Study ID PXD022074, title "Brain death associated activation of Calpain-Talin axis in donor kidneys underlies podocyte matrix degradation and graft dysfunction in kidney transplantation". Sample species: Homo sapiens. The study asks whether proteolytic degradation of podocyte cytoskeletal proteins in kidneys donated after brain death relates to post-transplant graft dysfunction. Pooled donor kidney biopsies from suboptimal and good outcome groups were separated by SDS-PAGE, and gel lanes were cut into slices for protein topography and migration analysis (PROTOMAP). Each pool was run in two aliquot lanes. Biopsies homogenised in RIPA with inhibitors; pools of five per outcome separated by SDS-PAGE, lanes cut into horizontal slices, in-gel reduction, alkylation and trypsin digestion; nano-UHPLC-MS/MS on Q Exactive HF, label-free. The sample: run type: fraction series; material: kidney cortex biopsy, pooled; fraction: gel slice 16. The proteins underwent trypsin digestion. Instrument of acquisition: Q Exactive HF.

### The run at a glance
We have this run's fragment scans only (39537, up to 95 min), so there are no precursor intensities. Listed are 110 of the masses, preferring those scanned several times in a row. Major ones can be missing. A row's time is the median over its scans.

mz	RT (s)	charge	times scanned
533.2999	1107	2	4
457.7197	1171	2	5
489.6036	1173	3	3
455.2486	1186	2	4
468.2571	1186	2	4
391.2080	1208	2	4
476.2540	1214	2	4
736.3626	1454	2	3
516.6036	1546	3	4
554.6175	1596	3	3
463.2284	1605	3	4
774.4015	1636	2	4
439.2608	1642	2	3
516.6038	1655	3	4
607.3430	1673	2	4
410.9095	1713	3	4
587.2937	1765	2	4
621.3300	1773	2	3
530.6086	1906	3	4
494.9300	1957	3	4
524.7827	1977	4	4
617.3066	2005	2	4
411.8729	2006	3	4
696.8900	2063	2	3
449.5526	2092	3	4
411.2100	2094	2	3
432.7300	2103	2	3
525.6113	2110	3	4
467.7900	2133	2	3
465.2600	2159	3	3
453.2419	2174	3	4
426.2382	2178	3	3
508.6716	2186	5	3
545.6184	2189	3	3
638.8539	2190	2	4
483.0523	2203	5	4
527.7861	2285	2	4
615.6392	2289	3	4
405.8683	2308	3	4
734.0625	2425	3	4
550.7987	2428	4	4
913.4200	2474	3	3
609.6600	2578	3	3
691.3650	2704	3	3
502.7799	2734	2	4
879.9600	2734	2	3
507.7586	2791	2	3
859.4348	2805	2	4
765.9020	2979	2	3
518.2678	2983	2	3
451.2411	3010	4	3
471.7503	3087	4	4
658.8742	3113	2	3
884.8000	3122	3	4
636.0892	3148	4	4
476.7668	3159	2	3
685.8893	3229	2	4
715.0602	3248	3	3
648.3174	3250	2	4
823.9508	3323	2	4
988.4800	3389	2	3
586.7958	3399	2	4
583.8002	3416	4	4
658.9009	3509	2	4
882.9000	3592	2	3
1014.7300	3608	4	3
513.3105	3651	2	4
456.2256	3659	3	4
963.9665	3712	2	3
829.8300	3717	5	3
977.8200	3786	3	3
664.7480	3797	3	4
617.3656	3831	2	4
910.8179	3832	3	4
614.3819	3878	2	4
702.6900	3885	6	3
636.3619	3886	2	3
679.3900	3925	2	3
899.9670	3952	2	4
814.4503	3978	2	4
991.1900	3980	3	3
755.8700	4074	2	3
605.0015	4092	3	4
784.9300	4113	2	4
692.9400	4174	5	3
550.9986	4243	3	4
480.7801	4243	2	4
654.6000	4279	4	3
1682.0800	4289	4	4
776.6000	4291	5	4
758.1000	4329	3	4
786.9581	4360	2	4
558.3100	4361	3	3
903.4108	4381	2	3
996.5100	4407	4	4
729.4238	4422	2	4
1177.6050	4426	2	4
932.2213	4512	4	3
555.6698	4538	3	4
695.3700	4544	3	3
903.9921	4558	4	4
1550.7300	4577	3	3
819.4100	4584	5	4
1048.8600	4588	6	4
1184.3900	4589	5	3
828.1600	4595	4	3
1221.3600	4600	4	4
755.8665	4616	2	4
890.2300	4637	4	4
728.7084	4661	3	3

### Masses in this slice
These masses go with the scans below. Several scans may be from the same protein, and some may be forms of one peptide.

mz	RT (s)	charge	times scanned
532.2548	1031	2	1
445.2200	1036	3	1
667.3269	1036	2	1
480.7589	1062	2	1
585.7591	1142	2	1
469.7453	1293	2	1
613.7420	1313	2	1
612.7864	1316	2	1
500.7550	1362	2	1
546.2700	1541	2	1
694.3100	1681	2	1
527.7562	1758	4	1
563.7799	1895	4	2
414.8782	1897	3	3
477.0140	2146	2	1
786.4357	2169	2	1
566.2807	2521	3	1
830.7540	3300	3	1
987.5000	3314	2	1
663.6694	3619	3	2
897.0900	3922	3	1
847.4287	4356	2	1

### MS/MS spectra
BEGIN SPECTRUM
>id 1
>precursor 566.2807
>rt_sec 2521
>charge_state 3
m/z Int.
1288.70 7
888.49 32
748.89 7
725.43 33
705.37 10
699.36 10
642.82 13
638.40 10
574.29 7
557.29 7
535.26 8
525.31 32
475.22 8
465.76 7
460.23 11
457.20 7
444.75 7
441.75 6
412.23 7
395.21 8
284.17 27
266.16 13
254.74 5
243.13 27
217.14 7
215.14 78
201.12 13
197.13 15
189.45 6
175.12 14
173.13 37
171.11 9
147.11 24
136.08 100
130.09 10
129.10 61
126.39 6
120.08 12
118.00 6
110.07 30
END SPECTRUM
Peak identities: -
Possible sequences: unknown

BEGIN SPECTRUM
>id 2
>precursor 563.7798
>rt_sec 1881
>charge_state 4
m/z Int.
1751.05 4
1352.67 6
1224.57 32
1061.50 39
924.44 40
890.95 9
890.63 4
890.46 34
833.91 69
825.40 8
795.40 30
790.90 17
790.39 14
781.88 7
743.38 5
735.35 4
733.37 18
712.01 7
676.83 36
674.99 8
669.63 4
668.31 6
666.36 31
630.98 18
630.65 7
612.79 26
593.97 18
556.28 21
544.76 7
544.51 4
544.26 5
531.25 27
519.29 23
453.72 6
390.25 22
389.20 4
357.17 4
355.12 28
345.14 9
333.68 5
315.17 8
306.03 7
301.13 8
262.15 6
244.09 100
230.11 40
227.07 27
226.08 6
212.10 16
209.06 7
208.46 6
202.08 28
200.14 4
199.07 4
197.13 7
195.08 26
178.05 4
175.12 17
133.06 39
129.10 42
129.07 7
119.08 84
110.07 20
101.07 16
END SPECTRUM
Peak identities: int QD 244.09 | y13++ 833.91 | y7 924.44 | b2 230.11 | y8 1061.50 | y10++ 676.83 | y14++ 890.46 | y9 1224.57 | y5 666.36 | y6 795.40 | int SN 202.08 | y8++ 531.25 | y9++ 612.79 | y4 519.29 | y3 390.25 | y13+++ 556.28 | immonium H 110.07 | y14+++ 593.97 | y11++ 733.37 | y1 175.12 | immonium Q 101.07 | b2-H2O 212.10 | y12++ 790.39 | b3 345.14 | int ISN 315.17 | y13-NH3++ 825.40 | y16+++ 674.99 | int YH 301.13 | y12-NH3++ 781.88 | y7-H2O++ 453.72 | y2 262.15 | y10 1352.67 | y10-NH3++ 668.31 | y5++ 333.68 | int DQI 357.17 | y6-H2O++ 389.20
Possible sequences:
1. TQDQISNIKYHEEFEKSR (confidence 99%)

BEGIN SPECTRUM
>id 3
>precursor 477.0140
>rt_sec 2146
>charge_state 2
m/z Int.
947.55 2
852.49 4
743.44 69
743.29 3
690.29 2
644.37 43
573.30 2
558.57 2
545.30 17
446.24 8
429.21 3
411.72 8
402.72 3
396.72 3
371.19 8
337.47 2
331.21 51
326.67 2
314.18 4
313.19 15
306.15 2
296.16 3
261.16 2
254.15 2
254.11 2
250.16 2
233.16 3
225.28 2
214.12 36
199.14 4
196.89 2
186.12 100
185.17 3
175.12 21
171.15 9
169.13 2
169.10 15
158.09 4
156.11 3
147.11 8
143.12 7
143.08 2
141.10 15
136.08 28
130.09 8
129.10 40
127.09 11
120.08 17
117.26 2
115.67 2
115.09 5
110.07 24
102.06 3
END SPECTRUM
Peak identities: -
Possible sequences: none found

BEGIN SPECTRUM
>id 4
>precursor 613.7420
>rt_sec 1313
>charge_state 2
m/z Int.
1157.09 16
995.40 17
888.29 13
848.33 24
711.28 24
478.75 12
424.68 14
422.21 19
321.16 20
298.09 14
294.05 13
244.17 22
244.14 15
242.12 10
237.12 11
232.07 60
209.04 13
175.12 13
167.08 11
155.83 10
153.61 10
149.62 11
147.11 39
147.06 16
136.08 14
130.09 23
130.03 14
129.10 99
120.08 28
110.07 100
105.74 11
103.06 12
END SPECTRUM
Peak identities: immonium H 110.07 | y1-H2O 129.10 | b2 232.07 | y1 147.11 | immonium F 120.08 | y6 848.33 | y5 711.28 | y1-NH3 130.09 | y2 321.16 | y3 422.21 | y7 995.40 | y6++ 424.68
Possible sequences:
1. AC[Carbamidomethyl]FHC[Carbamidomethyl]ETC[Propionamide]K (confidence 90%)

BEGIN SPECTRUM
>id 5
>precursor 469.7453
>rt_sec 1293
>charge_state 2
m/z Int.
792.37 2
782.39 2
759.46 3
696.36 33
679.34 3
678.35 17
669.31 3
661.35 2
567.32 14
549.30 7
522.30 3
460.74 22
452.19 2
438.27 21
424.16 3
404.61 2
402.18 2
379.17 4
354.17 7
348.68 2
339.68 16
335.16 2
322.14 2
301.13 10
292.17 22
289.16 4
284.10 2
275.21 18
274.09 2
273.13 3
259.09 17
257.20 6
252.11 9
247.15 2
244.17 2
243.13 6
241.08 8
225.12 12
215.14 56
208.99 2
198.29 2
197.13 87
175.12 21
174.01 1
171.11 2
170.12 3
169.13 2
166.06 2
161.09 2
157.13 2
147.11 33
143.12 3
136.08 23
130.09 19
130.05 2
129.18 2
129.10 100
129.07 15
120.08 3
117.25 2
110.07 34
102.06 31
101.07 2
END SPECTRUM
Peak identities: y1-H2O 129.10 | a2 215.14 | y5 696.36 | y1 147.11 | a1 102.06 | immonium Y 136.08 | int YK 292.17 | parent-H2O++ 460.74 | y3 438.27 | y1-NH3 130.09 | y2 275.21 | int EE 259.09 | y5-H2O 678.35 | y5-H2O++ 339.68 | y4 567.32 | b2-H2O 225.12 | int EE-H2O 241.08 | y4-H2O 549.30 | b3-H2O 354.17 | b2 243.13 | y2-H2O 257.20 | b6 792.37 | y5++ 348.68
Possible sequences:
1. EIEEYKK (confidence 99%)

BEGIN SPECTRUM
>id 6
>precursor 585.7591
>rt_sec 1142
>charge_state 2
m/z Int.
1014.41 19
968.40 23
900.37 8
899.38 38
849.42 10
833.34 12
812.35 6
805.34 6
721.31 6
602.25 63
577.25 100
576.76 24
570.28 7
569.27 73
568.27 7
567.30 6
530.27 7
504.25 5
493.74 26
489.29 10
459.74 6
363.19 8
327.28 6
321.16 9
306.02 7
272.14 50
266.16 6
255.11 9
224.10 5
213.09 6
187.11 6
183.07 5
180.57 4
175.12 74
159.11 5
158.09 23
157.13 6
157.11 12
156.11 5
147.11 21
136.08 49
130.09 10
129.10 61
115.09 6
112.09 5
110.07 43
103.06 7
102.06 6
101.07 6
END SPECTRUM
Peak identities: parent-NH3++ 577.25 | y1 175.12 | y5 569.27 | b5 602.25 | b2 272.14 | immonium Y 136.08 | y8 899.38 | parent-H2O++ 576.76 | y1-NH3 158.09 | y9 1014.41 | b8 833.34 | y1-H2O 157.11 | y2-NH3 321.16 | b2-NH3 255.11 | y7 812.35 | immonium Q 101.07 | immonium R-NH3 112.09
Possible sequences:
1. RDSQDGSSYR (confidence 99%)

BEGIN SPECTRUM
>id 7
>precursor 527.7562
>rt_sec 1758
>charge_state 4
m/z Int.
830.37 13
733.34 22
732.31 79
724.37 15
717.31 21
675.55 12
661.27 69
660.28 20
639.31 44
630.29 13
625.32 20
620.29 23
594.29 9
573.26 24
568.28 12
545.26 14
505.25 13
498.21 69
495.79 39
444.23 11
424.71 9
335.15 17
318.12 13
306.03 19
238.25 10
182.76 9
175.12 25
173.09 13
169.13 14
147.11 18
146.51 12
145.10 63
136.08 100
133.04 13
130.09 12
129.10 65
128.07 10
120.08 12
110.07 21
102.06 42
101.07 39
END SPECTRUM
Peak identities: immonium Y 136.08 | y5 732.31 | y3 498.21 | y4 661.27 | a2 145.10 | b11++ 639.31 | immonium E 102.06 | immonium Q 101.07 | y1 175.12 | immonium H 110.07 | y2 335.15 | b13++ 724.37 | y2-NH3 318.12 | b2 173.09 | immonium C(cam) 133.04
Possible sequences:
1. TAQEHDKRDPVVAYYC[Carbamidomethyl]R (confidence 90%)

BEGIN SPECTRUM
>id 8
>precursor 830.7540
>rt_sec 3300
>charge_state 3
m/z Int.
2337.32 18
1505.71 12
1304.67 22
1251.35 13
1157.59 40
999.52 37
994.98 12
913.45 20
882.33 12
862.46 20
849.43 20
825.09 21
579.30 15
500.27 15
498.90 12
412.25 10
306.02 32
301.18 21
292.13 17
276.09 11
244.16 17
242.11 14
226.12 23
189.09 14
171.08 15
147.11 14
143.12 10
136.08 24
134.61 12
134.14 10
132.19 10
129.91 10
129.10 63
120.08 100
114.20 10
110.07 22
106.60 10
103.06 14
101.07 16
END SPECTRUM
Peak identities: immonium F 120.08 | y1-H2O 129.10 | y11 1157.59 | y9 999.52 | immonium Y 136.08 | immonium H 110.07 | y12 1304.67 | parent-NH3+++ 825.09 | y3 301.18 | y8 862.46 | y15++ 849.43 | y2 244.16 | int YQ 292.13 | immonium Q 101.07 | b2-H2O 171.08 | y9++ 500.27 | y11++ 579.30 | b2 189.09 | b3-H2O 242.11 | y1 147.11 | y17++ 994.98
Possible sequences:
1. STANKYQVFFFGTHETAFLGPK (confidence 90%)

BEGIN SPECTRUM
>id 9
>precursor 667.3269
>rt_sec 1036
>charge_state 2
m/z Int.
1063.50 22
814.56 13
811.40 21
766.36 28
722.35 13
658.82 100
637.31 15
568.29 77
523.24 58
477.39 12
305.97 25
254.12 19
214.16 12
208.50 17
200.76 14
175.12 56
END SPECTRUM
Peak identities: parent-NH3++ 658.82 | y4 568.29 | b4 523.24 | y1 175.12 | b6 766.36 | y8 1063.50 | b2-NH3 254.12
Possible sequences:
1. NRHDKDQQHR (confidence 90%)

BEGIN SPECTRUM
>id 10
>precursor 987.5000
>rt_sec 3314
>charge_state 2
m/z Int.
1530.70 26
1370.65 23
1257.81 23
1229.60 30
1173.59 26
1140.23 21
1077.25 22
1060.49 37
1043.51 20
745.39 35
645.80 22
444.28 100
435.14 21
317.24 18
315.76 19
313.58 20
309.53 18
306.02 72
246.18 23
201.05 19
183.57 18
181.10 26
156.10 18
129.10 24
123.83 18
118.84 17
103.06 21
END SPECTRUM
Peak identities: -
Possible sequences: unknown

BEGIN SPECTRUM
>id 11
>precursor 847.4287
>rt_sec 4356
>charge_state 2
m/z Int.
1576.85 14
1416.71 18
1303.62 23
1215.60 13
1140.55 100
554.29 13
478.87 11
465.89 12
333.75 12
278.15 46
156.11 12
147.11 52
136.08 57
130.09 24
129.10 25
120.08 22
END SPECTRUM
Peak identities: b9 1140.55 | immonium Y 136.08 | y1 147.11 | y2 278.15 | y1-H2O 129.10 | y1-NH3 130.09 | b10 1303.62 | immonium F 120.08 | b11 1416.71 | y4 554.29
Possible sequences:
1. [Acetyl]-C[Carbamidomethyl]FVSYVRSVYLMK (confidence 25%)

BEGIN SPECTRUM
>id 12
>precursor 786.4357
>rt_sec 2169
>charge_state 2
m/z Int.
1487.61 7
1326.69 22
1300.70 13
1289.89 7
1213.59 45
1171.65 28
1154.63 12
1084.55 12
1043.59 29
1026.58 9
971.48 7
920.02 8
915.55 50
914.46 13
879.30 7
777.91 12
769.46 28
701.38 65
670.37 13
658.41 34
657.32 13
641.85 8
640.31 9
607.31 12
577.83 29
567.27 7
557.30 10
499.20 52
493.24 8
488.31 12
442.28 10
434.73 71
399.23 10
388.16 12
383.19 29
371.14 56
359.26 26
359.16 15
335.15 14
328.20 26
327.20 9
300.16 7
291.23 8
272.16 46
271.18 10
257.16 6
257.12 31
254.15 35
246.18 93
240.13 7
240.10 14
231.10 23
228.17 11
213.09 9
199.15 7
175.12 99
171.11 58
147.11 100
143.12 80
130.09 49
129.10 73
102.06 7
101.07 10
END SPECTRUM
Peak identities: y1 147.11 | y2 246.18 | a2 143.12 | y1-H2O 129.10 | y12++ 701.38 | b2 171.11 | y8 915.55 | y1-NH3 130.09 | b3 272.16 | b11 1213.59 | b3-H2O 254.15 | y6 658.41 | int QQ 257.12 | y9 1043.59 | y10-NH3++ 577.83 | b4-H2O 383.19 | y7-H2O 769.46 | y10 1171.65 | y3 359.26 | int TE 231.10 | b12 1326.69 | int TEQ 359.16 | b6 657.32 | b8 914.46 | y11 1300.70 | parent-NH3++ 777.91 | y4 488.31 | b10 1084.55 | y10-NH3 1154.63 | b11++ 607.31 | y2-H2O 228.17 | immonium Q 101.07 | y9-NH3 1026.58 | int TE-H2O 213.09 | y11-H2O++ 641.85 | b9 971.48 | int EGL 300.16 | immonium E 102.06
Possible sequences:
1. GITEQQKEGLEIVK (confidence 99%)

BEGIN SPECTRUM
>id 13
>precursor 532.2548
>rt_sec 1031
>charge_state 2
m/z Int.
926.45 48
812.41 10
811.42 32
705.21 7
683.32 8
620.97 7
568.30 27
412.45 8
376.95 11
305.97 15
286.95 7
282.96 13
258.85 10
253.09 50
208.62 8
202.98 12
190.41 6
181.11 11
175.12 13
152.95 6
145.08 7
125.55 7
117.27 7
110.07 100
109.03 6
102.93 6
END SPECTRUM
Relative to scan 9, this peptide measures about 270.14 Da lighter. Shared peaks include scan 9's y1 and y4. Shifted by that mass: that scan's b4 to 253.09 (b2 here).
Peak identities: immonium H 110.07 | b2 253.09 | y7 926.45 | y6 811.42 | y4 568.30 | y1 175.12 | y5 683.32
Possible sequences:
1. HDKDQQHR (confidence 99%)

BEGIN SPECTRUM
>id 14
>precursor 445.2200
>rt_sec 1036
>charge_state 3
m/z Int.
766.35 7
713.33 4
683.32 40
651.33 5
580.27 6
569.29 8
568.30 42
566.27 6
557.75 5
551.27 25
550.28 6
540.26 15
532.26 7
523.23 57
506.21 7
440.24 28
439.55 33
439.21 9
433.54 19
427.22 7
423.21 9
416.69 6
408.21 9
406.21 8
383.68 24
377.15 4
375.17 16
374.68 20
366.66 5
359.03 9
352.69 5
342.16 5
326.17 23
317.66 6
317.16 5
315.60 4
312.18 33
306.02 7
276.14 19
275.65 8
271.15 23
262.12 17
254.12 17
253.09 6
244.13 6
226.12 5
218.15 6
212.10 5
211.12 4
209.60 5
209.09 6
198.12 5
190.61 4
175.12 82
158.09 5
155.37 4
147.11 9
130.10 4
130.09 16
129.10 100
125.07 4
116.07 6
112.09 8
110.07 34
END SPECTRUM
Same neutral mass as scan 9, in a different charge state and at about the same time. Recurring here: that scan's b4, b6, y1 and y4.
Peak identities: y1 175.12 | b4 523.23 | y4 568.30 | y5 683.32 | immonium H 110.07 | parent-NH3+++ 439.55 | y2 312.18 | y3 440.24 | y4-NH3 551.27 | b6++ 383.68 | b2 271.15 | b5++ 326.17 | b6-H2O++ 374.68 | y4-NH3++ 276.14 | b4++ 262.12 | b2-NH3 254.12 | b6-NH3++ 375.17 | b3 408.21 | y3-NH3 423.21 | b7-NH3++ 439.21 | immonium R-NH3 112.09 | y6++ 406.21 | y8++ 532.26 | b4-NH3 506.21 | b6 766.35 | int HD 253.09 | int DK 244.13 | b5-NH3++ 317.66 | b9++ 580.27 | b5 651.33 | y5++ 342.16 | b5-H2O++ 317.16 | y3-NH3++ 212.10 | y1-NH3 158.09
Possible sequences:
1. NRHDKDQQHR (confidence 99%)

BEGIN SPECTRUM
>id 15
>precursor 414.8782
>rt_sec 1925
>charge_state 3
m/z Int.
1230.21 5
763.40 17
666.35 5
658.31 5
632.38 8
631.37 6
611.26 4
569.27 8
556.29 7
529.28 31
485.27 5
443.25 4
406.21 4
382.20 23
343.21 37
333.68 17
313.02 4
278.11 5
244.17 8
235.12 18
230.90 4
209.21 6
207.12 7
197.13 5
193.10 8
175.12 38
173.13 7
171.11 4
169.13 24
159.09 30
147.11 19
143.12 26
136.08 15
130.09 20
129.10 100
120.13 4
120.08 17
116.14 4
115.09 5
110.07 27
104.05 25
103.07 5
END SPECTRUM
Peak identities: y1 175.12 | y3 343.21 | y4 529.28 | immonium W 159.09 | immonium H 110.07 | immonium M 104.05 | y6++ 382.20 | int PH 235.12 | y6 763.40 | y5++ 333.68 | immonium Y 136.08 | y9++ 556.29 | int PH-CO 207.12 | y5 666.35
Possible sequences:
1. MKGYPHWPAR (confidence 99%)

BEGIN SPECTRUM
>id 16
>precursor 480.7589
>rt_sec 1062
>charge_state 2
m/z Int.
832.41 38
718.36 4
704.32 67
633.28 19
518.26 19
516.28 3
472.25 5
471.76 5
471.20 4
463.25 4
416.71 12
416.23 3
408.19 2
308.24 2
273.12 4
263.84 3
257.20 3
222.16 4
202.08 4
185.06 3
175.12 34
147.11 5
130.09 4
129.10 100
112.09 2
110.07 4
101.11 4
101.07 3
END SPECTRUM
Peak identities: y1-H2O 129.10 | y6 704.32 | y7 832.41 | y4 518.26 | y5 633.28 | y7++ 416.71 | parent-NH3++ 472.25 | y1 147.11 | y1-NH3 130.09 | a1 101.11 | immonium Q 101.07 | b2 257.20 | y7-NH3++ 408.19
Possible sequences:
1. KKADNQEK (confidence 99%)

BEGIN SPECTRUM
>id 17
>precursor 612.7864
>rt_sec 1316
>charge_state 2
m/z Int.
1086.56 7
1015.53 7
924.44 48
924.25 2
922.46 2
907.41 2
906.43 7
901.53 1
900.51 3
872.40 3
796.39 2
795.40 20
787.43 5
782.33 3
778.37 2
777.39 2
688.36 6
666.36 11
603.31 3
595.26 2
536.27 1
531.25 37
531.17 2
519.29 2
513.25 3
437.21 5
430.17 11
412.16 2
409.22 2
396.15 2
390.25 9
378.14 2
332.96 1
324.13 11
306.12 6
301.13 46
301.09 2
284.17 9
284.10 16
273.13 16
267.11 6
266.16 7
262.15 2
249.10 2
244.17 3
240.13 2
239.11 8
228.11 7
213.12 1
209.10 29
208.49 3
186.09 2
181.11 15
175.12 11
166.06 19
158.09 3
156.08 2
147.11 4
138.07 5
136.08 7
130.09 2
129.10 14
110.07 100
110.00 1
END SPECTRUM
Compared with scan 2, this peptide measures about 1027.53 Da lighter. Shared peaks include scan 2's y1, y2, y3, y4, y5, y6, y7 and y8++.
Peak identities: immonium H 110.07 | y7 924.44 | b2 301.13 | y8++ 531.25 | y6 795.40 | a2 273.13 | y1 175.12 | b3 430.17 | y5 666.36 | y3 390.25 | int HE-CO 239.11 | y7-H2O 906.43 | immonium Y 136.08 | int HE 267.11 | y1-NH3 158.09 | y4 519.29 | y6-H2O 777.39 | y7-NH3 907.41 | y2 262.15 | y6-NH3 778.37 | int HE-H2O 249.10 | int HEE-H2O 378.14 | b3-H2O 412.16 | int HEE 396.15
Possible sequences:
1. YHEEFEKSR (confidence 99%)
Likely also present: HADIVTTTTHK/2 at m/z 612.32, with y1 147.11 | b2 209.10 | y2 284.17 | b3 324.13 | b4 437.21 | y7 787.43 | y8 900.51

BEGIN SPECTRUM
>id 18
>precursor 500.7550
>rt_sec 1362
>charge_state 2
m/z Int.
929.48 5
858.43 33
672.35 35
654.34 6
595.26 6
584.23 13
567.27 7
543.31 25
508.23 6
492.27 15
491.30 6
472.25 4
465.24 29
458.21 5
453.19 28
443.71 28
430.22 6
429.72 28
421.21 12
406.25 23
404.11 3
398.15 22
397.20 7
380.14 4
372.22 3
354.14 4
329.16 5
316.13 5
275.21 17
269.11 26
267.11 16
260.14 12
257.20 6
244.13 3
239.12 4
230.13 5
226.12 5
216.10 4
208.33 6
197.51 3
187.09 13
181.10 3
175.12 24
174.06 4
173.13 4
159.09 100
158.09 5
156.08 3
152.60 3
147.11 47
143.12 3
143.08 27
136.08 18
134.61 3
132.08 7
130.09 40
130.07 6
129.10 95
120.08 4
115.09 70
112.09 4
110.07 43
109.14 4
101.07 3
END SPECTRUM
Peak identities: immonium W 159.09 | y1-H2O 129.10 | a2 115.09 | y1 147.11 | immonium H 110.07 | y1-NH3 130.09 | y5 672.35 | y6 858.43 | y7++ 465.24 | int WEH 453.19 | y6++ 429.72 | b2 143.08 | int HM 269.11 | y4 543.31 | y3 406.25 | int EHM 398.15 | y2 275.21 | int EH 267.11 | int WEHM 584.23 | y6-NH3++ 421.21 | int MK 260.14 | a5 567.27 | int HMK 397.20 | y5-H2O 654.34 | b5 595.26 | y2-H2O 257.20 | b4 458.21 | b3 329.16 | int EH-CO 239.12 | int EHM-H2O 380.14
Possible sequences:
1. AAWEHMKK (confidence 99%)

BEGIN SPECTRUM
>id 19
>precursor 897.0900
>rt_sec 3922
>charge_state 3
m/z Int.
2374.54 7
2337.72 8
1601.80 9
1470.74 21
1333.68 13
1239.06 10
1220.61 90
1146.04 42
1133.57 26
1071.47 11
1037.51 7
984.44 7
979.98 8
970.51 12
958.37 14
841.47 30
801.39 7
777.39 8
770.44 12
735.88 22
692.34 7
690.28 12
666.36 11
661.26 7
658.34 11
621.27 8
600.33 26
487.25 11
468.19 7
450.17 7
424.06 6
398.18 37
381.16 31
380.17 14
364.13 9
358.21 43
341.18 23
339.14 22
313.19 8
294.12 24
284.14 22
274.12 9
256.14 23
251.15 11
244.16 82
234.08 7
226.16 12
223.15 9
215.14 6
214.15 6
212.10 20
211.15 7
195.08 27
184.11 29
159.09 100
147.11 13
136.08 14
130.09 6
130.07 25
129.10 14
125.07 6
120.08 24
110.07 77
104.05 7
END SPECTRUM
Peak identities: -
Possible sequences: none found

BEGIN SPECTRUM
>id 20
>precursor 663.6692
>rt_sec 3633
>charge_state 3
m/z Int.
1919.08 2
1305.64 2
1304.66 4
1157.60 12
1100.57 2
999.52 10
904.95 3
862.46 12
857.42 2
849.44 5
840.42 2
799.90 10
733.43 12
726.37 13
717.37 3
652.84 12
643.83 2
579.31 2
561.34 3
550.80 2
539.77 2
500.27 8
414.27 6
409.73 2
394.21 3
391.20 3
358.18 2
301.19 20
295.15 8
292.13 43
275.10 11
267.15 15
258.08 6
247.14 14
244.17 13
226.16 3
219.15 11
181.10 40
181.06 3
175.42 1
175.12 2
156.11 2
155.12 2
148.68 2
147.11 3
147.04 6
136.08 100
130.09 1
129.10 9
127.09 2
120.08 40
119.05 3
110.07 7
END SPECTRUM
Compared with scan 8, this peptide measures about 501.25 Da lighter. The peaks in common include scan 8's y3, y8, y9, y9++, y11, y11++, y12 and y15++.
Peak identities: immonium Y 136.08 | b2 292.13 | immonium F 120.08 | y3 301.19 | int FF-CO 267.15 | int VF 247.14 | y2 244.17 | y13++ 726.37 | y12++ 652.84 | y8 862.46 | y7 733.43 | y11 1157.60 | b2-NH3 275.10 | int VF-CO 219.15 | y14++ 799.90 | y9 999.52 | y1-H2O 129.10 | y9++ 500.27 | int FF 295.15 | immonium H 110.07 | y4 414.27 | y15++ 849.44 | y12 1304.66 | y1 147.11 | y2-H2O 226.16 | y13-H2O++ 717.37 | y16-NH3++ 904.95 | int VFF 394.21 | y5 561.34 | b3 391.20 | y11++ 579.31 | y12-H2O++ 643.83 | y10 1100.57 | y10++ 550.80 | y1-NH3 130.09
Possible sequences:
1. YQVFFFGTHETAFLGPK (confidence 99%)

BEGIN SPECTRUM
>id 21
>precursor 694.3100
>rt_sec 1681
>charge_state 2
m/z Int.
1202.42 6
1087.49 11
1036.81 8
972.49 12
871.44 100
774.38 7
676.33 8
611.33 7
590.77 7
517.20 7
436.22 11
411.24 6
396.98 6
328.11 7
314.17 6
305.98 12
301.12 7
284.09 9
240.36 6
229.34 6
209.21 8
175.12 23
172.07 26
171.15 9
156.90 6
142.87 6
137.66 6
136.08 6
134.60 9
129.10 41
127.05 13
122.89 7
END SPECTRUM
Peak identities: y7 871.44 | b2 172.07 | y1 175.12 | y8 972.49 | y7++ 436.22 | b3-NH3 284.09 | y5 611.33 | b3 301.12 | y3 411.24 | immonium Y 136.08
Possible sequences:
1. GNEDTPYEAVHR (confidence 90%)

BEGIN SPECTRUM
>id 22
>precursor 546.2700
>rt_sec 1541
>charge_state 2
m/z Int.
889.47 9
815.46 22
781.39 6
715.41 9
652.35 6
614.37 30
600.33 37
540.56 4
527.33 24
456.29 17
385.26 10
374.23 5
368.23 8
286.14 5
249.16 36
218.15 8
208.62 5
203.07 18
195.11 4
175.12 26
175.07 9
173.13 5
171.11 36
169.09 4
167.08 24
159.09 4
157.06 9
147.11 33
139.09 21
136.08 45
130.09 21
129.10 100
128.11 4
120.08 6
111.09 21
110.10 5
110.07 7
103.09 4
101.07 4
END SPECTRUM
Peak identities: y6 614.37 | y1 175.12 | y5 527.33 | b2 203.07 | y4 456.29 | y3 385.26 | y7 715.41 | a2 175.07 | y9 889.47 | y3-NH3 368.23
Possible sequences:
1. SDSSTSAAPLR (confidence 99%)

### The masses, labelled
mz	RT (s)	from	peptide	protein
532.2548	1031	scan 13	HDKDQQHR	APOL2
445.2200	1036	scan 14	NRHDKDQQHR	APOL2
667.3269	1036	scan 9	NRHDKDQQHR	APOL2
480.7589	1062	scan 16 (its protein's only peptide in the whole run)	KKADNQEK	ANKRD62 (rests on one peptide)
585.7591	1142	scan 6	RDSQDGSSYR	LASP1
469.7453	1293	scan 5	EIEEYKK	MRPS35 (or a close relative)
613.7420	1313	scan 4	AC[Carbamidomethyl]FHC[Carbamidomethyl]ETC[Propionamide]K	LASP1
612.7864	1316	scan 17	YHEEFEKSR	LASP1
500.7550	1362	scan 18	AAWEHMKK	HSD17B4
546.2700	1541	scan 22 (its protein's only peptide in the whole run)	SDSSTSAAPLR	PEX26 (rests on one peptide)
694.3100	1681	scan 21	GNEDTPYEAVHR	HSD3B7
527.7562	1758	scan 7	TAQEHDKRDPVVAYYC[Carbamidomethyl]R	VTA1
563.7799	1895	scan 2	TQDQISNIKYHEEFEKSR	LASP1
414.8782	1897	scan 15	MKGYPHWPAR	HDGF (or a close relative)
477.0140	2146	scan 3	not assigned	-
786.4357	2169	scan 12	GITEQQKEGLEIVK	XRCC5
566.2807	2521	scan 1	not assigned	-
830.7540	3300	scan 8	STANKYQVFFFGTHETAFLGPK	HDGF
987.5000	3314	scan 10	not assigned	-
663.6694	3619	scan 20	YQVFFFGTHETAFLGPK	HDGF
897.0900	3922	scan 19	not assigned	-
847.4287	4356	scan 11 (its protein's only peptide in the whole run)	[Acetyl]-C[Carbamidomethyl]FVSYVRSVYLMK (only a guess)	DDX10, if the peptide is right (rests on one peptide)

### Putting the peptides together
- Scans 2, 4, 6 and 17: 4 peptides of LIM and SH3 domain protein 1 (LASP1, Q14847). These scans cover residues 28-36, 113-130 and 144-153 of its 261 residues.
- Scans 8, 15 and 20: 3 peptides of Hepatoma-derived growth factor (HDGF, P51858). These scans cover residues 20-29 and 40-61 of its 240 residues. 1 of the peptides could also come from a close relative.
- Scans 9, 13 and 14: 2 peptides of Apolipoprotein L2 (APOL2, Q9BQE5). These scans cover residues 69-78 of its 337 residues.